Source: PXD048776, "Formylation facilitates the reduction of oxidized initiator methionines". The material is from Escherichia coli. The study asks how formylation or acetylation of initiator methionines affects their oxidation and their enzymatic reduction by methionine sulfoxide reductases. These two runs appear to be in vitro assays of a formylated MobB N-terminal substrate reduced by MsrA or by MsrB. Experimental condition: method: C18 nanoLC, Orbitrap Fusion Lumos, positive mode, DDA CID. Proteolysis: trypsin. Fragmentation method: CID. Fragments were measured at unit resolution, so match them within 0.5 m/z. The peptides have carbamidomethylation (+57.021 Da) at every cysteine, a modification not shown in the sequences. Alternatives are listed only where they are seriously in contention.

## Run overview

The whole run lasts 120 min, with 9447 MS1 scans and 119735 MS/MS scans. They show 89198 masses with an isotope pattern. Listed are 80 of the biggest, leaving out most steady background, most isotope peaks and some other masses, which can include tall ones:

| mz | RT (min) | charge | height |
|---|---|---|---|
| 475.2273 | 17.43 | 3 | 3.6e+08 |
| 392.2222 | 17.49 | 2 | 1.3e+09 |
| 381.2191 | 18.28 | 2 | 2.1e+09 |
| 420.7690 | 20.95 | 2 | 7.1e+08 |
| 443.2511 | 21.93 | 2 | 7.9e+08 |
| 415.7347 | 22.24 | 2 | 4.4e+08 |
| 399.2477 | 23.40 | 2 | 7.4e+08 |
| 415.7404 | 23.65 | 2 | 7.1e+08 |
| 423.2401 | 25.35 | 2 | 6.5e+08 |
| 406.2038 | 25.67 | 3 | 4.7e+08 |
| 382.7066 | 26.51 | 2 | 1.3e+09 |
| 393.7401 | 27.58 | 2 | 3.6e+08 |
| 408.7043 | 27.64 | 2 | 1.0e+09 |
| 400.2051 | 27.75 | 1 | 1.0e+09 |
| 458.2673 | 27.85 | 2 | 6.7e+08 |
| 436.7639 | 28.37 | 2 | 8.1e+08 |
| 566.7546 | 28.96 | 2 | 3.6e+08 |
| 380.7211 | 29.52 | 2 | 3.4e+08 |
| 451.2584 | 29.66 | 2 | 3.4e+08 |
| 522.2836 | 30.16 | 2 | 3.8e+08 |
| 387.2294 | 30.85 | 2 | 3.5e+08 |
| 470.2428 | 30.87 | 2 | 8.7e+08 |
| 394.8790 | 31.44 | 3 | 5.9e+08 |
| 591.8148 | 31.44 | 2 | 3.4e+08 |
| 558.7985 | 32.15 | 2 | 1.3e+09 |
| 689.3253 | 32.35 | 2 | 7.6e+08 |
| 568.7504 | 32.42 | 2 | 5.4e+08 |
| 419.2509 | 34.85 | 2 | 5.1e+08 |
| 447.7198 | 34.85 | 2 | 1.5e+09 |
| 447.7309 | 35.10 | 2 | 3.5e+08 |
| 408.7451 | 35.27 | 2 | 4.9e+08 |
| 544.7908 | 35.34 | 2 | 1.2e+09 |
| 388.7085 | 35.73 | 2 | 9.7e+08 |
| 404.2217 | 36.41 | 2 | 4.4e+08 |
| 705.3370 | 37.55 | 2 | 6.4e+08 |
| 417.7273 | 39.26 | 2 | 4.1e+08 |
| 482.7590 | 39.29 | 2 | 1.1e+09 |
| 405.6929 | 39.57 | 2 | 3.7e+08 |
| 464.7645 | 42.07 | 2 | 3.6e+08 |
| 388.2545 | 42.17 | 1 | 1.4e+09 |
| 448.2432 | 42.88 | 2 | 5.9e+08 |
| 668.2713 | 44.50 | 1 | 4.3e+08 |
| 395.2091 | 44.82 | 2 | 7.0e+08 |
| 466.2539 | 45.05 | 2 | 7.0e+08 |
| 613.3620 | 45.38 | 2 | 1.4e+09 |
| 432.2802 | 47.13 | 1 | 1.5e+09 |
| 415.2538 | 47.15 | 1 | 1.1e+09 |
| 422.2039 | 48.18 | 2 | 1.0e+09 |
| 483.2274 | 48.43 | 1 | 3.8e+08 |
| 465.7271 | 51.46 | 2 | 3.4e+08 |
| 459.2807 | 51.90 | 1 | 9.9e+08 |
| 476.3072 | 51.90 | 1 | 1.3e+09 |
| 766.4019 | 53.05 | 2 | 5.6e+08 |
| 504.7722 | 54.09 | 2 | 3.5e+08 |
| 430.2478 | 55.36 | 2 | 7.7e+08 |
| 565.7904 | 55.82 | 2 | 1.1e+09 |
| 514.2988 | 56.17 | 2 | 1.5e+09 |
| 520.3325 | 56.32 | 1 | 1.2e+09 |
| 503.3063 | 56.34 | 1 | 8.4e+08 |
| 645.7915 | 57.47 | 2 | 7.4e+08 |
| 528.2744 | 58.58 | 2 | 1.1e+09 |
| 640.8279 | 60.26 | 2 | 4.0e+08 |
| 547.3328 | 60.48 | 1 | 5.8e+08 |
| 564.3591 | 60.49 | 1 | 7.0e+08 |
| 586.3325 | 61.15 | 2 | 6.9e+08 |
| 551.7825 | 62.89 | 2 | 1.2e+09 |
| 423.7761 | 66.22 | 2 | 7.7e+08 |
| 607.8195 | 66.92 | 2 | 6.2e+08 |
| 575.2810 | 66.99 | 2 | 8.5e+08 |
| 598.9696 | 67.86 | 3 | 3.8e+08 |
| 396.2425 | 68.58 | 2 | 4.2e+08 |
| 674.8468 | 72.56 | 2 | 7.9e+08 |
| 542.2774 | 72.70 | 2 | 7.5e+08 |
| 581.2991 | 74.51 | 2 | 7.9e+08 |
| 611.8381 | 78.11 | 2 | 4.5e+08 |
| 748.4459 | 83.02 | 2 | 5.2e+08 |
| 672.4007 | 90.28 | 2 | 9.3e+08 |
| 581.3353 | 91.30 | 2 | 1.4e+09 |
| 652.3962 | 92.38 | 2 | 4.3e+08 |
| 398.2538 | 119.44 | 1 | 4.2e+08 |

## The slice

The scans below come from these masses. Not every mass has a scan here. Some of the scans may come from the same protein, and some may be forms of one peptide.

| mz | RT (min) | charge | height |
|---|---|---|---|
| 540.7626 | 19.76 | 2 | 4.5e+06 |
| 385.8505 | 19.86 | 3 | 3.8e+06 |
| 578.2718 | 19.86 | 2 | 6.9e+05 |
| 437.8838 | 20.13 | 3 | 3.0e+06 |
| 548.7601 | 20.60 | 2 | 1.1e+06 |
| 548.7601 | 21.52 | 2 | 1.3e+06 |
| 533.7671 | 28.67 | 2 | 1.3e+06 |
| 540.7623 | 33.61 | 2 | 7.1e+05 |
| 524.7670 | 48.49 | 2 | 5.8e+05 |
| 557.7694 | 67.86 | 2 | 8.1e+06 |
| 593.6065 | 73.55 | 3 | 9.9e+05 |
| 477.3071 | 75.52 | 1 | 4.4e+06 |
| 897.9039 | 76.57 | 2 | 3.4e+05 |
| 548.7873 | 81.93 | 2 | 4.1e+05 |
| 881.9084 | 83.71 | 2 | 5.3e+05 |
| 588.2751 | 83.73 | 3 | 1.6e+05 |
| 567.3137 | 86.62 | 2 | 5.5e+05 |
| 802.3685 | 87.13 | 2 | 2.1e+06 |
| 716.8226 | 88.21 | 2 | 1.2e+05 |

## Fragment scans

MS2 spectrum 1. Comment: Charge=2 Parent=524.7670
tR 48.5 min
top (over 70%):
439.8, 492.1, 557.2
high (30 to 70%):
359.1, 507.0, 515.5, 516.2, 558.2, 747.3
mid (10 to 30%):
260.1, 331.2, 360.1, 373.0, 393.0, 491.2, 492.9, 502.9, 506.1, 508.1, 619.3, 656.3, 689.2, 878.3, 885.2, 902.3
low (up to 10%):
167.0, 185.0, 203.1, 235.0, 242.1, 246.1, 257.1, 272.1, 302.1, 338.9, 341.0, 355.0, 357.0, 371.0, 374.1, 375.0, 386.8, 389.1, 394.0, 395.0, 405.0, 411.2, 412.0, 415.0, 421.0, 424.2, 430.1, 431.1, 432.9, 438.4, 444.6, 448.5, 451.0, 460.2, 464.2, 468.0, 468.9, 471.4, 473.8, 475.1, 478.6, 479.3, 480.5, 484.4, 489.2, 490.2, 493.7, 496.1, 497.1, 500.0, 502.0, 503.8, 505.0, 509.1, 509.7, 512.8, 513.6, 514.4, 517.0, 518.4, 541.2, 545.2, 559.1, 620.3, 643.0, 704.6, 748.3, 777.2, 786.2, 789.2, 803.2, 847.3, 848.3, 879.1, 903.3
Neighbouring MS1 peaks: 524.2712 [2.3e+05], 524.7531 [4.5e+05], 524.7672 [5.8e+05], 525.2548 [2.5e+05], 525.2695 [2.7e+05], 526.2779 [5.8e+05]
First choice: GIMQQMNVK, 99%
From: Uronate isomerase (uxaC, P0A8G3)
Peak identities: y2 246.1, y4 491.2, y5 619.3, y6 747.3, y7 878.3, y7^2 439.8, b3 302.1, b4 430.1, b6 689.2, b7 803.2, b8 902.3, b5-NH3 541.2, b7-NH3 786.2, parent-H2O^2 515.5, y5 13C 620.3, y6 13C 748.3, y7 13C 879.1, b8 13C 903.3

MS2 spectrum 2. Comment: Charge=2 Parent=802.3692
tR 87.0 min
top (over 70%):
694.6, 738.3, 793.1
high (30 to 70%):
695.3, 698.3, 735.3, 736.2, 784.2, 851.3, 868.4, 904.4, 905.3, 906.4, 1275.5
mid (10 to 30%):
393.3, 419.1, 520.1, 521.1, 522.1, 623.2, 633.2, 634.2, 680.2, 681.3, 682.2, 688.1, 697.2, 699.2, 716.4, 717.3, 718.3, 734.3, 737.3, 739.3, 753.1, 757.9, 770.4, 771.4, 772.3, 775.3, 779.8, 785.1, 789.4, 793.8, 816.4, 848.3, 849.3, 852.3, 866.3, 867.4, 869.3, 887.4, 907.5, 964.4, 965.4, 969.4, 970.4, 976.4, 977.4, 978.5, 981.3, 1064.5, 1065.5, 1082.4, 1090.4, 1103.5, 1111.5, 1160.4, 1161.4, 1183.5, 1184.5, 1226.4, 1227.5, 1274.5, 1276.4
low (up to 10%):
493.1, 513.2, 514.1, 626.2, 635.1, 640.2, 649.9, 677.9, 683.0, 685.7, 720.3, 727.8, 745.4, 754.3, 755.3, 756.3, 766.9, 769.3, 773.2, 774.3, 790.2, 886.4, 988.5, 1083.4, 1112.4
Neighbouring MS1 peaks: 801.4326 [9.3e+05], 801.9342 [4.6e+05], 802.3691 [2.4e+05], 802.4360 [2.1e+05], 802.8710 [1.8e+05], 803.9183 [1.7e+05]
First choice: M(ox)TEDFLLDTEFAR, 99%
From: Uronate isomerase (uxaC, P0A8G3)
Peak identities: y3 393.3, y5 623.2, y6 738.3, y7 851.3, y8 964.4, y9 1111.5, y10 1226.4, b4 493.1, b5 640.2, b6 753.1, b7 866.3, b8 981.3, b9 1082.4, b6-H2O 735.3, b7-H2O 848.3, b9-H2O 1064.5, parent-H2O^2 793.1, y6 13C 739.3, b6 13C 754.3, b7-H2O 13C 849.3, y7 13C 852.3, y8 13C 965.4, b9 13C 1083.4, y9 13C 1112.4, y10 13C 1227.5

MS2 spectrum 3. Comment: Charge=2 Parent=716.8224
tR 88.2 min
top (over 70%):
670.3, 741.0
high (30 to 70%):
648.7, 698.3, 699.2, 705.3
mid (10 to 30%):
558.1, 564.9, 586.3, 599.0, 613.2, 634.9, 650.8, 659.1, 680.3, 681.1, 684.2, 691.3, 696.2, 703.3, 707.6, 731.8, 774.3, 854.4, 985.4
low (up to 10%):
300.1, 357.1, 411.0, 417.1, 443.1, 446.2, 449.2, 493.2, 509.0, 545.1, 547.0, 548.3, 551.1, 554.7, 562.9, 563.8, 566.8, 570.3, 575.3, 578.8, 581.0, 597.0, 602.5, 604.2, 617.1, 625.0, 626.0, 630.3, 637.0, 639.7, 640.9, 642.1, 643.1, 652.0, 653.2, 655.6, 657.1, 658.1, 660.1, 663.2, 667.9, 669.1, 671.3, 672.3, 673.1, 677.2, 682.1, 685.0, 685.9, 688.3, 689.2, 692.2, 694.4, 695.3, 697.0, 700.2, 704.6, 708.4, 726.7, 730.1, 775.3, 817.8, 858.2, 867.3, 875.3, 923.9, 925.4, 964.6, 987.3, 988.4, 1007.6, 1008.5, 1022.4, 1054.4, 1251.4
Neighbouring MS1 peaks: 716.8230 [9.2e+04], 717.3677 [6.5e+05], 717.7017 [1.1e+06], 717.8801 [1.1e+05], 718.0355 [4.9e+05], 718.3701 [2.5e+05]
First choice: AFNIEQATFNDY, 75% or something else, 25%
From: Uronate isomerase (uxaC, P0A8G3), if the peptide is right
Peak identities: y3 411.0, y5 659.1, y6 730.1, y7 858.2, y8 987.3, b4 446.2, b5 575.3, b6 703.3, b7 774.3, b8 875.3, b9 1022.4, b11 1251.4, y4 or b5-NH3 558.1, parent-H2O^2 707.6, y5 13C 660.1, b7 13C 775.3, y8 13C 988.4

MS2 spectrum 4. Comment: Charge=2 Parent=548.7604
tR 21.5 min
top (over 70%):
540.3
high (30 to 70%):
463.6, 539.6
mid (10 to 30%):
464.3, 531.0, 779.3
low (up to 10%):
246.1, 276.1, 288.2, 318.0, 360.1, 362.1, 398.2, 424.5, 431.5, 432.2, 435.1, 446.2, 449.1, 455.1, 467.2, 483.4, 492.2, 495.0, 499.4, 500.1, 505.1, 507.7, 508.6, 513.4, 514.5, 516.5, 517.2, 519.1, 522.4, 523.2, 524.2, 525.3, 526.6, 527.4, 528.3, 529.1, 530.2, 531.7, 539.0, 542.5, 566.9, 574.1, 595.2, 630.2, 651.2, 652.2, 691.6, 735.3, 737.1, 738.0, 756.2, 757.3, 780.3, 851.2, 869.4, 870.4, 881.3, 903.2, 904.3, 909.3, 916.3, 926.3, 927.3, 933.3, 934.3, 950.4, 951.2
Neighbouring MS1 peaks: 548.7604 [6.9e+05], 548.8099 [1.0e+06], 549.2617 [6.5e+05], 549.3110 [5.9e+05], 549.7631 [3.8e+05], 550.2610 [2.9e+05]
Relative to scan 1, this peptide measures about 47.99 Da heavier. Shifted by that mass, divided by the ion's charge: scan 1's b6 to 737.1, b7 to 851.2, b8 to 950.4, y7 to 926.3, y7^2 to 463.6.
First choice: GIM(ox)QQM(diox)NVK, 90%
From: Uronate isomerase (uxaC, P0A8G3)
Peak identities: y3 360.1, y4 523.2, y5 651.2, y6 779.3, y7 926.3, y7^2 463.6, b3 318.0, b4 446.2, b6 737.1, b7 851.2, b8 950.4, b8-NH3 933.3, parent-H2O^2 539.6, y4 13C 524.2, y5 13C 652.2, y6 13C 780.3, y7 13C 927.3, b8-NH3 13C 934.3, b8 13C 951.2

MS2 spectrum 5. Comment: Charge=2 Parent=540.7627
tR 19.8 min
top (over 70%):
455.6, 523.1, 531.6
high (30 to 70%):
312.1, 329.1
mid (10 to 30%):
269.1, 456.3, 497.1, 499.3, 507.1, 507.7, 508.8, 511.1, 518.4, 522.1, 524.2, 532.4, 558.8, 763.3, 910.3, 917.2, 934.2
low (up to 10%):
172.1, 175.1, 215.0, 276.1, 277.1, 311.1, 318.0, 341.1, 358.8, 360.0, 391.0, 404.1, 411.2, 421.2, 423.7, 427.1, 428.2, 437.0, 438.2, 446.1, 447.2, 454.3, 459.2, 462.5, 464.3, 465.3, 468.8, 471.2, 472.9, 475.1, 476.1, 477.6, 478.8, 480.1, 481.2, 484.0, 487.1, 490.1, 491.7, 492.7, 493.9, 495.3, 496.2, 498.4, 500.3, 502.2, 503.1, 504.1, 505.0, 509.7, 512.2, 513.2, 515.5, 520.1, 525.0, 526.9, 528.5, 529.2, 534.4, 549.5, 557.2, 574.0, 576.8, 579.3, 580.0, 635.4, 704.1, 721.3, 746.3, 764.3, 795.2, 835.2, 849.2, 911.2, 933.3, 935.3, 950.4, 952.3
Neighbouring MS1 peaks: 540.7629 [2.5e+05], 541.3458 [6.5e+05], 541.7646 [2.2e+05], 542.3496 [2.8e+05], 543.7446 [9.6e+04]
Against scan 4, the neutral mass is about 16.00 Da lighter. Recurring here: scan 4's b3, b4 and y3. Moved by the same mass: that scan's b6 to 721.3, b7 to 835.2, b8 to 934.2, y4 to 507.1, y5 to 635.4.
First choice: GIM(ox)QQM(ox)NVK, 99%
From: Uronate isomerase (uxaC, P0A8G3)
Peak identities: y3 360.0, y4 507.1, y5 635.4, y6 763.3, y7 910.3, y7^2 455.6, b3 318.0, b4 446.1, b5 574.0, b6 721.3, b7 835.2, b8 934.2, y4-NH3 490.1, b4-H2O 428.2, b5-NH3 557.2, b8-NH3 917.2, parent-H2O^2 531.6, y6 13C 764.3, y7 13C 911.2, b8 13C 935.3

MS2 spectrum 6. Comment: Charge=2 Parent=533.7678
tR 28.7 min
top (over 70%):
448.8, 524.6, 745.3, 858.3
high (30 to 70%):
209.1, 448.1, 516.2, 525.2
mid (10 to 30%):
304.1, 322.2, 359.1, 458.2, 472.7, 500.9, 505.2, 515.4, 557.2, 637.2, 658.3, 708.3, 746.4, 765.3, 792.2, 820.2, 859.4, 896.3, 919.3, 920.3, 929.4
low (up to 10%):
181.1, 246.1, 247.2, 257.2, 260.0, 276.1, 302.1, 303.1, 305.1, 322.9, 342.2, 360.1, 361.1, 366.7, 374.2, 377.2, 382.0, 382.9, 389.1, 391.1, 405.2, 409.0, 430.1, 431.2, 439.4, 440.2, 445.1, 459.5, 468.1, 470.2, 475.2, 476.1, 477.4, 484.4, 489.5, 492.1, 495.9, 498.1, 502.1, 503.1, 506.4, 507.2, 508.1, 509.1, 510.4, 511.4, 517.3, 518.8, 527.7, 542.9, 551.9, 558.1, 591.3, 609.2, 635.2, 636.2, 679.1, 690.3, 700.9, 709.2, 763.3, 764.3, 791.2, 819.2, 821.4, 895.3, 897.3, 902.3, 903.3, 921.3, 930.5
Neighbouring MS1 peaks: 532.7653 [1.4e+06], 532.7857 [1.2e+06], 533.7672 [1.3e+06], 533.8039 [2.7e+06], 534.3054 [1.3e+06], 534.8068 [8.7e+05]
First choice: GIMQQM(ox)NVK selected as M+2, 55% or something else, 45%
From: Uronate isomerase (uxaC, P0A8G3), if the peptide is right
Peak identities: y2 246.1, y4 507.2, y6 763.3, y7^2 448.1, b3 302.1, b4 430.1, b7 819.2, parent-NH3^2 524.6

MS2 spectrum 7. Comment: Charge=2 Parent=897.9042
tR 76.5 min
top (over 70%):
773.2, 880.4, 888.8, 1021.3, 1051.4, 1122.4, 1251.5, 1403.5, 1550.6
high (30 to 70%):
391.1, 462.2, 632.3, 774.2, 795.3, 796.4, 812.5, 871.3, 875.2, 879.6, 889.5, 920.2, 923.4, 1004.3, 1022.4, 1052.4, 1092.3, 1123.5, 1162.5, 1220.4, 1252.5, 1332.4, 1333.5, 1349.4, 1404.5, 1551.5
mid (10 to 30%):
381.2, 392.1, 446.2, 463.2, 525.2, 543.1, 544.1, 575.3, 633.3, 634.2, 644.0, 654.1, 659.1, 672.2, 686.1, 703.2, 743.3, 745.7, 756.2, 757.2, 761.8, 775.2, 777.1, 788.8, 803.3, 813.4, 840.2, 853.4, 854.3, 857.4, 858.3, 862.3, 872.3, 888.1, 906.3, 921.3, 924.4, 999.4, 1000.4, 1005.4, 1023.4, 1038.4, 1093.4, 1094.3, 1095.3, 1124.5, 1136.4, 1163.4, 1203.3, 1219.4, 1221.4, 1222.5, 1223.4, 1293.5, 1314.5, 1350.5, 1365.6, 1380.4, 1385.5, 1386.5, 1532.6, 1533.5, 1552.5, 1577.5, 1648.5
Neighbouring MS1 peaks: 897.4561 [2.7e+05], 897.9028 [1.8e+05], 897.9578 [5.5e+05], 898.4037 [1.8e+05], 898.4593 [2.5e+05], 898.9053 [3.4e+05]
First choice: AFNIEQATFNDYM(diox)AK, 90%
From: Uronate isomerase (uxaC, P0A8G3)
Peak identities: y3 381.2, y4 544.1, y5 659.1, y6 773.2, y7 920.2, y8 1021.3, y9 1092.3, y10 1220.4, y11 1349.4, y13^2 788.8, y14^2 862.3, b4 446.2, b5 575.3, b6 703.2, b8 875.2, b10 1136.4, b11 1251.5, b13 1577.5, b14 1648.5, b7-NH3 757.2, b8-H2O 857.4, b9-H2O 1004.3, a11 1223.4, y6-NH3 or b7-H2O 756.2, parent-H2O^2 888.8, y7 13C 921.3, y9 13C 1093.4, y10 13C 1221.4, b11 13C 1252.5, y11 13C 1350.5

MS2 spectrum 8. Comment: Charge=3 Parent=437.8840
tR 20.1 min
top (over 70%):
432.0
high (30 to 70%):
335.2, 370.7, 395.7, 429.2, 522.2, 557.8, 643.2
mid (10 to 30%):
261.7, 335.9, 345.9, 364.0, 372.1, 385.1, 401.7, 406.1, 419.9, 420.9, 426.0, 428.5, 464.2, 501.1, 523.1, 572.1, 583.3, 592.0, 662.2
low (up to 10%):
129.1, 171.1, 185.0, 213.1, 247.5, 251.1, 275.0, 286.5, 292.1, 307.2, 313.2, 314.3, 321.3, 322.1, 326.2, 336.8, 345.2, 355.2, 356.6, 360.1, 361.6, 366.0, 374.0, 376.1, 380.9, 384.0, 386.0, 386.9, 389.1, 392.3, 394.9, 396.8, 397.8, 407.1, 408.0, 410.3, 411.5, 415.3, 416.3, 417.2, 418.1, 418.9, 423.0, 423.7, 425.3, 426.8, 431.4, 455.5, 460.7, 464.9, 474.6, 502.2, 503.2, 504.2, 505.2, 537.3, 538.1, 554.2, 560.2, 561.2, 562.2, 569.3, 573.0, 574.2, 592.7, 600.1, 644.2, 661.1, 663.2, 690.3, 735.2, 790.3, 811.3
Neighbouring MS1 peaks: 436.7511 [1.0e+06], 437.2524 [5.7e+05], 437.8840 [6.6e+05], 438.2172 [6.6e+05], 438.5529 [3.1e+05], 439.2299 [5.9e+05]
First choice: RLDHFAAHGCK, 99%
From: Uronate isomerase (uxaC, P0A8G3)
Peak identities: y3 364.0, y4 501.1, y5 572.1, y6 643.2, y7 790.3, y7^2 395.7, y8^2 464.2, b3 385.1, b4 522.2, b4^2 261.7, b5^2 335.2, b6^2 370.7, b7 811.3, b7^2 406.1, b8^2 474.6, b10^2 583.3, b4-H2O 504.2, parent-H2O^3 432.0, b3 13C 386.0, y4 13C 502.2, b4 13C 523.1, y5 13C 573.0, y6 13C 644.2

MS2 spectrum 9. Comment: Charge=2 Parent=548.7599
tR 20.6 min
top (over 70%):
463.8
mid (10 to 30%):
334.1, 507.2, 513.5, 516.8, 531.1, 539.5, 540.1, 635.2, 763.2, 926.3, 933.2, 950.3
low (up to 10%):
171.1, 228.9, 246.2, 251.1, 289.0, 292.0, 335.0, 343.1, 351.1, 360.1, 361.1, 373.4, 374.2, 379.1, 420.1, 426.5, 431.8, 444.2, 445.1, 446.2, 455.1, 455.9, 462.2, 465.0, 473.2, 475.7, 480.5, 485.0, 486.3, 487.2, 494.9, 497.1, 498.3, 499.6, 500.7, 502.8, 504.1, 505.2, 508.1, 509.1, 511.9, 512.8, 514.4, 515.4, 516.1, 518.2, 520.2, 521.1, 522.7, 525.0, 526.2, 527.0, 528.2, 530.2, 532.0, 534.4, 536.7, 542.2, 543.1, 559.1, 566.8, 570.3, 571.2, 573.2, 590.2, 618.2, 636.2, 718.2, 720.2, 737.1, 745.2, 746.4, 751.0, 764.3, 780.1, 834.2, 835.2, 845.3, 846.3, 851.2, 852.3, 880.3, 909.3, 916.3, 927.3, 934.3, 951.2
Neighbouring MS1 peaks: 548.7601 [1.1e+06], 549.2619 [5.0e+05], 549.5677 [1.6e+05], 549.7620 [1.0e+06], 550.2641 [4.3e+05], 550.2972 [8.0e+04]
The same precursor as scan 4. A modification may sit on another residue here, which would move the fragments between the two sites. Recurring here: scan 4's b6, b7, b8, y3, y7 and y7^2.
First choice: GIM(diox)QQM(ox)NVK, 90%
From: Uronate isomerase (uxaC, P0A8G3)
Peak identities: y2 246.2, y3 360.1, y4 507.2, y5 635.2, y6 763.2, y7 926.3, y7^2 463.8, b2 171.1, b3 334.1, b4 462.2, b5 590.2, b6 737.1, b7 851.2, b8 950.3, b5-NH3 573.2, b7-NH3 834.2, b8-NH3 933.2, parent-H2O^2 539.5, y3 13C 361.1, y4 13C 508.1, y5 13C 636.2, y6 13C 764.3, b7-NH3 13C 835.2, b7 13C 852.3, y7 13C 927.3, b8-NH3 13C 934.3, b8 13C 951.2

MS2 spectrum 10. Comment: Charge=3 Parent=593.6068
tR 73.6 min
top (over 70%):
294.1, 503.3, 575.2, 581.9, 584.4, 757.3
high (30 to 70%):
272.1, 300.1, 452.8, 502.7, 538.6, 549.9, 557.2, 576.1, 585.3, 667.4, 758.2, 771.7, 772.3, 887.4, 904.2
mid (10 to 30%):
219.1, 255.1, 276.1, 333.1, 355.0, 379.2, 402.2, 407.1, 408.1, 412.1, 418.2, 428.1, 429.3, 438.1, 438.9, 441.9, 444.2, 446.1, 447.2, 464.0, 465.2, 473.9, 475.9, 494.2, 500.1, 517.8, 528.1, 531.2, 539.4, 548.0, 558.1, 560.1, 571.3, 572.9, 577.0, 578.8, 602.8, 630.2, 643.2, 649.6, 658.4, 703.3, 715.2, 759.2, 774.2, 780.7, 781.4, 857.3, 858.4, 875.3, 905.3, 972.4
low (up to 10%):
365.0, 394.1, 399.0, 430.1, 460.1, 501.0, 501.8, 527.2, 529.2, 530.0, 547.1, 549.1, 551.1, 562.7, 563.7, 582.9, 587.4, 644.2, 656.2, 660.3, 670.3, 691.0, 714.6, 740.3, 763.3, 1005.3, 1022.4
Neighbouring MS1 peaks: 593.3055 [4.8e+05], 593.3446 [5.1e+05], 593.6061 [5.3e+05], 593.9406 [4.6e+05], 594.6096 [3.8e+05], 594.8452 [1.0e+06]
Against scan 7, this peptide measures about 16.00 Da lighter. Recurring here: scan 7's b4, b5, b6 and b8. Shifted by that mass: that scan's y3 to 365.0, y4 to 528.1, y5 to 643.2, y6 to 757.3, y7 to 904.2.
First choice: AFNIEQATFNDYM(ox)AK, 99%
From: Uronate isomerase (uxaC, P0A8G3)
Peak identities: y3 365.0, y4 528.1, y5 643.2, y6 757.3, y7 904.2, y7^2 452.8, y8 1005.3, y8^2 503.3, y9^2 538.6, y10^2 602.8, y11^2 667.4, b2 219.1, b3 333.1, b4 446.1, b5 575.2, b6 703.3, b7 774.2, b8 875.3, b8^2 438.1, b9 1022.4, b5-H2O 557.2, y4 13C 529.2, y5 13C 644.2, y6 13C 758.2, y7 13C 905.3

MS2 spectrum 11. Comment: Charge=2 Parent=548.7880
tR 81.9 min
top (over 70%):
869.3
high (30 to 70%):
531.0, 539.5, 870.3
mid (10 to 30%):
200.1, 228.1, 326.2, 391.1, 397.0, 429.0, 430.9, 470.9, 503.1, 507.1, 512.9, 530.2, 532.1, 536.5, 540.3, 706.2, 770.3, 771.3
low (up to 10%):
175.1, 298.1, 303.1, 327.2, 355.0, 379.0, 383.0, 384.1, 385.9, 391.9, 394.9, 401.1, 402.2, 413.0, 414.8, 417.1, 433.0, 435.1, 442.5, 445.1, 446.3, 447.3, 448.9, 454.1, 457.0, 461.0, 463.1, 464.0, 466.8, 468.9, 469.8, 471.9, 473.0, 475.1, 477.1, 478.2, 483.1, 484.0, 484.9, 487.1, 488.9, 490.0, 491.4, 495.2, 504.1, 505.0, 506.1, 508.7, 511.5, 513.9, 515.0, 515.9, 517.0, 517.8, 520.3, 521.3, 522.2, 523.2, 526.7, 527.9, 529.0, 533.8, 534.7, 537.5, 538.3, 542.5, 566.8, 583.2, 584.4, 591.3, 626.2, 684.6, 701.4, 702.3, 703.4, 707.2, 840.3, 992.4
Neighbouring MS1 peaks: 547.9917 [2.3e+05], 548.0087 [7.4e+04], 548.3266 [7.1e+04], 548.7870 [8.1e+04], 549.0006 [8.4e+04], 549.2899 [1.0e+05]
First choice: NLYDIW(diox)LK, 80% or something else, 20%
From: Uronate isomerase (uxaC, P0A8G3), if the peptide is right
Peak identities: y3 478.2, y5 706.2, y6 869.3, b2 228.1, b3 391.1, a2 200.1, parent-H2O^2 539.5, b3 13C 391.9, y5 13C 707.2, y6 13C 870.3

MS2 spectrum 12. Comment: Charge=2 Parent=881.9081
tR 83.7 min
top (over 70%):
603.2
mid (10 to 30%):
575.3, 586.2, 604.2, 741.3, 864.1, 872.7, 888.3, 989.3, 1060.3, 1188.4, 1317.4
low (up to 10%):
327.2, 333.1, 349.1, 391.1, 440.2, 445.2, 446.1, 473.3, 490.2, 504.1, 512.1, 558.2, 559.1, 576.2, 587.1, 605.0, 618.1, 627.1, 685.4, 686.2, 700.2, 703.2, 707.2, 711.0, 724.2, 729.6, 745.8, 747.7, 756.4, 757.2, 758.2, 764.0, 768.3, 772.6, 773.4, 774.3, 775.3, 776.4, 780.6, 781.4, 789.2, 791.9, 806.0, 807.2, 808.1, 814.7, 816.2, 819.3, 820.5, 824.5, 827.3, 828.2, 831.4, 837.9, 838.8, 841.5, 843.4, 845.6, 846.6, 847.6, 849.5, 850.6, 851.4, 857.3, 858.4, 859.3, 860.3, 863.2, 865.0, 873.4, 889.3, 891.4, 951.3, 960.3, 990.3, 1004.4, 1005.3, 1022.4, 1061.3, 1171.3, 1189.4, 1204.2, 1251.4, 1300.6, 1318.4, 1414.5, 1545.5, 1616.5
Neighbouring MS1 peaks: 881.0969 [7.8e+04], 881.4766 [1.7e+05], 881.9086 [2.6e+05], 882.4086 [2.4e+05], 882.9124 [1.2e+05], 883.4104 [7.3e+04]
Against scan 10, the neutral mass is about 16.00 Da lighter. Shared peaks include scan 10's b3, b4, b5, b6, b7 and b9. Shifted by that mass: that scan's y3 to 349.1, y4 to 512.1, y5 to 627.1, y6 to 741.3, y7 to 888.3.
First choice: AFNIEQATFNDYMAK, 99%
From: Uronate isomerase (uxaC, P0A8G3)
Peak identities: y3 349.1, y4 512.1, y5 627.1, y6 741.3, y7 888.3, y8 989.3, y9 1060.3, y10 1188.4, y11 1317.4, b3 333.1, b4 446.1, b5 575.3, b6 703.2, b7 774.3, b9 1022.4, b12 1414.5, b13 1545.5, b14 1616.5, y6-NH3 724.2, y11-NH3 1300.6, b5-NH3 558.2, b6-NH3 686.2, b7-H2O 756.4, b7-NH3 757.2, b8-H2O 857.3, b8-NH3 858.4, b9-H2O 1004.4, parent-H2O^2 872.7, b5-NH3 13C 559.1, b5 13C 576.2, b7-NH3 13C 758.2, b7 13C 775.3, y7 13C 889.3, y8 13C 990.3, b9-H2O 13C 1005.3, y9 13C 1061.3, y10 13C 1189.4, y11 13C 1318.4

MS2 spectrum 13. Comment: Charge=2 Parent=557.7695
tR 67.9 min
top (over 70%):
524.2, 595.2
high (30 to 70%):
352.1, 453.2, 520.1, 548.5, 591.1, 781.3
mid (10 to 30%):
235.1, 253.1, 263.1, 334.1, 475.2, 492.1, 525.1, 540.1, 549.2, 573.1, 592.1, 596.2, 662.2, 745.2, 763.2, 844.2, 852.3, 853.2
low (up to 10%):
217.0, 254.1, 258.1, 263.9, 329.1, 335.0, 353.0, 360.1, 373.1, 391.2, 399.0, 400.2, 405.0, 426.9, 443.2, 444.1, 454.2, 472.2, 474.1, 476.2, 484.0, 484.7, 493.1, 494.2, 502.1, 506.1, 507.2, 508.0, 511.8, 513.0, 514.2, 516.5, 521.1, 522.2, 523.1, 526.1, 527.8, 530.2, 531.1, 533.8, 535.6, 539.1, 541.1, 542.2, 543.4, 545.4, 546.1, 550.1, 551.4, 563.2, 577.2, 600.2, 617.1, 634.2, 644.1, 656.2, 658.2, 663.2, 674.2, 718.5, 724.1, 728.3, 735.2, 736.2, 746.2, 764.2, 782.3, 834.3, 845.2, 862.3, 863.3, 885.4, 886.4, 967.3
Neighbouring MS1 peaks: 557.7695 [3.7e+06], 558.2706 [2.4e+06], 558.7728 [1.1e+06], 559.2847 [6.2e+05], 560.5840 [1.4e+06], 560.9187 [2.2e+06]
First choice: FDAWAATVPH, 99%
From: Uronate isomerase (uxaC, P0A8G3)
Peak identities: y2 253.1, y3 352.1, y4 453.2, y5 524.2, y6 595.2, y7 781.3, y8 852.3, y9 967.3, b2 263.1, b3 334.1, b4 520.1, b5 591.1, b6 662.2, b7 763.2, b8 862.3, y5-H2O 506.1, y6-H2O 577.2, y9-H2O^2 475.2, b4-H2O 502.1, b5-H2O 573.1, b6-H2O 644.1, b7-H2O 745.2, b8-H2O 844.2, a4 492.1, a5 563.2, a6 634.2, y2-H2O or a2 235.1, parent-H2O^2 548.5, y3 13C 353.0, y4 13C 454.2, y5-H2O 13C 507.2, b4 13C 521.1, y5 13C 525.1, b5 13C 592.1, y6 13C 596.2, b6 13C 663.2, b7-H2O 13C 746.2, b7 13C 764.2, y7 13C 782.3, b8-H2O 13C 845.2, y8 13C 853.2, b8 13C 863.3

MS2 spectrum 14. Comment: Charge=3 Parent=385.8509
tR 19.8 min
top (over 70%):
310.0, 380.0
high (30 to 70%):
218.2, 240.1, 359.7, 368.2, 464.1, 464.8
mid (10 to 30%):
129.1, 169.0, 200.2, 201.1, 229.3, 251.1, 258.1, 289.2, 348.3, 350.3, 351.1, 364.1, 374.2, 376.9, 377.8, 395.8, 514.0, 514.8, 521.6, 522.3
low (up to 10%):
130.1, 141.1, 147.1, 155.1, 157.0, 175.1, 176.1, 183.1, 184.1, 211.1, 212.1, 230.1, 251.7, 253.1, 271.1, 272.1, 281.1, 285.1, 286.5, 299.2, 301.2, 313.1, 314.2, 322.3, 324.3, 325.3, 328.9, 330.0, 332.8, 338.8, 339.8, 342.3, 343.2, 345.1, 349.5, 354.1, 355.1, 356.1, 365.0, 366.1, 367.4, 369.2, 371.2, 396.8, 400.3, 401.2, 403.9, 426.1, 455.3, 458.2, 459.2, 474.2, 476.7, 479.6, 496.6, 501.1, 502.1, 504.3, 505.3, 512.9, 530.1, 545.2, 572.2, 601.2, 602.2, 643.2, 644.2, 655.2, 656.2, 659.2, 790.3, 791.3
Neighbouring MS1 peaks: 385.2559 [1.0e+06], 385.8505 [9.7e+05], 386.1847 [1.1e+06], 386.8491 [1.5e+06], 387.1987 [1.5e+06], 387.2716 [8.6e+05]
Against scan 8, this peptide measures about 156.10 Da lighter. The peaks in common include scan 8's y3, y4, y5, y7, y7^2 and y8^2.
First choice: LDHFAAHGCK, 99%
From: Uronate isomerase (uxaC, P0A8G3)
Peak identities: y1 147.1, y3 364.1, y4 501.1, y4^2 251.1, y5 572.2, y7 790.3, y7^2 395.8, y8^2 464.1, y8^3 310.0, y9^2 521.6, y1-H2O 129.1, y2-H2O 289.2, y9^3 or b3-H2O 348.3, parent-H2O^3 380.0, y4 13C 502.1

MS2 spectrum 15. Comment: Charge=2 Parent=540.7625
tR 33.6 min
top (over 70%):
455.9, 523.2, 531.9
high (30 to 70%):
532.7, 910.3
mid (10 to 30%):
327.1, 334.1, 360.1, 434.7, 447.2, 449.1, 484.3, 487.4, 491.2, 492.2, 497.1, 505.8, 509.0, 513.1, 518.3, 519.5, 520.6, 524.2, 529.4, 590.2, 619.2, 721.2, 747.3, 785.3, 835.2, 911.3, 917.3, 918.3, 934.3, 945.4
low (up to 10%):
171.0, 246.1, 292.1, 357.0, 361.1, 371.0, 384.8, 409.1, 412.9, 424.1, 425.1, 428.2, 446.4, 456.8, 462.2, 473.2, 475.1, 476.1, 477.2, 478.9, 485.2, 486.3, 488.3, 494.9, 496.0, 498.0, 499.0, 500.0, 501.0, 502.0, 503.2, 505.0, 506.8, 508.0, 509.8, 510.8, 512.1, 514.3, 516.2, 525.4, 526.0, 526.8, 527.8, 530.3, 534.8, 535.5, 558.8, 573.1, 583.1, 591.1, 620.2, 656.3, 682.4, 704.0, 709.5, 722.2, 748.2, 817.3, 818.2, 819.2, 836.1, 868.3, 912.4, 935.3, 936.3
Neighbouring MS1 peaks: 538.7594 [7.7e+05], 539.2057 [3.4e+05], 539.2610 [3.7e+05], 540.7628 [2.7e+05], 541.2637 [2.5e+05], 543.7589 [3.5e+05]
Compared with scan 9, this peptide measures about 15.99 Da lighter. The peaks in common include scan 9's b2, b3, b4, b5, y2 and y3. Shifted by that mass: that scan's b6 to 721.2, b7 to 835.2, b8 to 934.3, y4 to 491.2, y5 to 619.2.
First choice: GIM(diox)QQMNVK, 90%
From: Uronate isomerase (uxaC, P0A8G3)
Peak identities: y2 246.1, y3 360.1, y4 491.2, y5 619.2, y6 747.3, y7 910.3, y7^2 455.9, b2 171.0, b3 334.1, b4 462.2, b5 590.2, b6 721.2, b7 835.2, b8 934.3, b5-NH3 573.1, b7-H2O 817.3, b8-NH3 917.3, parent-H2O^2 531.9, y3 13C 361.1, b5 13C 591.1, y5 13C 620.2, b6 13C 722.2, y6 13C 748.2, b7 13C 836.1, y7 13C 911.3, b8-NH3 13C 918.3, b8 13C 935.3

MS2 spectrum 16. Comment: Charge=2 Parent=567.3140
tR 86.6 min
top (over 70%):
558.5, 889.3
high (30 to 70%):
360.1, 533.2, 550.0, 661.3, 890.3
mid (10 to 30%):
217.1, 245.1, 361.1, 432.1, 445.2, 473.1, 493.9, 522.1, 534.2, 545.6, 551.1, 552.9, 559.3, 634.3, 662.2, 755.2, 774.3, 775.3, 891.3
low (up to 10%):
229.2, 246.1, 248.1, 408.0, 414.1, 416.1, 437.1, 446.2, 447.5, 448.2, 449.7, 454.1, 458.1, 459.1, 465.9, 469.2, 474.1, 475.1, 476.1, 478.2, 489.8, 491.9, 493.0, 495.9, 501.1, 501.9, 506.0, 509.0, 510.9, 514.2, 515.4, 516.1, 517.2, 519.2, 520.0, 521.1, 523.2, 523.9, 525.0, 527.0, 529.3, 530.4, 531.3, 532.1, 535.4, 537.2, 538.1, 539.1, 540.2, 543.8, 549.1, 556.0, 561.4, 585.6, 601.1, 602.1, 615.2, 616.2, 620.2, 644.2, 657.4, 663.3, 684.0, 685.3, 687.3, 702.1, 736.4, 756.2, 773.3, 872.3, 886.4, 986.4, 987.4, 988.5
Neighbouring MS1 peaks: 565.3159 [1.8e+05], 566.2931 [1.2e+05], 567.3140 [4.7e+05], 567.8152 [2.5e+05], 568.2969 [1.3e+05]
First choice: not identified

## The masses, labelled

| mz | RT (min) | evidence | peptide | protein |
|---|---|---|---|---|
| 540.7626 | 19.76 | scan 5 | GIM(ox)QQM(ox)NVK | uxaC |
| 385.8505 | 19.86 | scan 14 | LDHFAAHGCK | uxaC |
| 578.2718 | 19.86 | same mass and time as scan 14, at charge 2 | LDHFAAHGCK | uxaC |
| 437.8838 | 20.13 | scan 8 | RLDHFAAHGCK | uxaC |
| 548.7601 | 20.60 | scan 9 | GIM(diox)QQM(ox)NVK | uxaC |
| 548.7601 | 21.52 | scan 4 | GIM(ox)QQM(diox)NVK | uxaC |
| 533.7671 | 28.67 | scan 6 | GIMQQM(ox)NVK selected as M+2 (uncertain) | uxaC, if the peptide is right |
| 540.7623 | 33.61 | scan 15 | GIM(diox)QQMNVK | uxaC |
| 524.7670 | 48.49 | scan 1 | GIMQQMNVK | uxaC |
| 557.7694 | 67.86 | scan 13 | FDAWAATVPH | uxaC |
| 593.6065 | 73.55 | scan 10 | AFNIEQATFNDYM(ox)AK | uxaC |
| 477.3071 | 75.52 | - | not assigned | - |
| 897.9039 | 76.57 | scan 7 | AFNIEQATFNDYM(diox)AK | uxaC |
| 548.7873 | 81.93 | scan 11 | NLYDIW(diox)LK (uncertain) | uxaC, if the peptide is right |
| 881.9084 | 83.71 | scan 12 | AFNIEQATFNDYMAK | uxaC |
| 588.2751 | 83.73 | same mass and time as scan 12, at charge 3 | AFNIEQATFNDYMAK | uxaC |
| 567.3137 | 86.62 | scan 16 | not assigned | - |
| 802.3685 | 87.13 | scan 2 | M(ox)TEDFLLDTEFAR | uxaC |
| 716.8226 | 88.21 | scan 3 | AFNIEQATFNDY (uncertain) | uxaC, if the peptide is right |

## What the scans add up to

- Scans 1, 2, 4, 5, 7, 8, 9, 10, 12, 13, 14 and 15: 6 peptides of Uronate isomerase (uxaC, P0A8G3). These scans cover residues 5-17, 85-94, 144-152, 189-203 and 225-235 of its 470 residues. Scans 3, 6 and 11 may belong here too.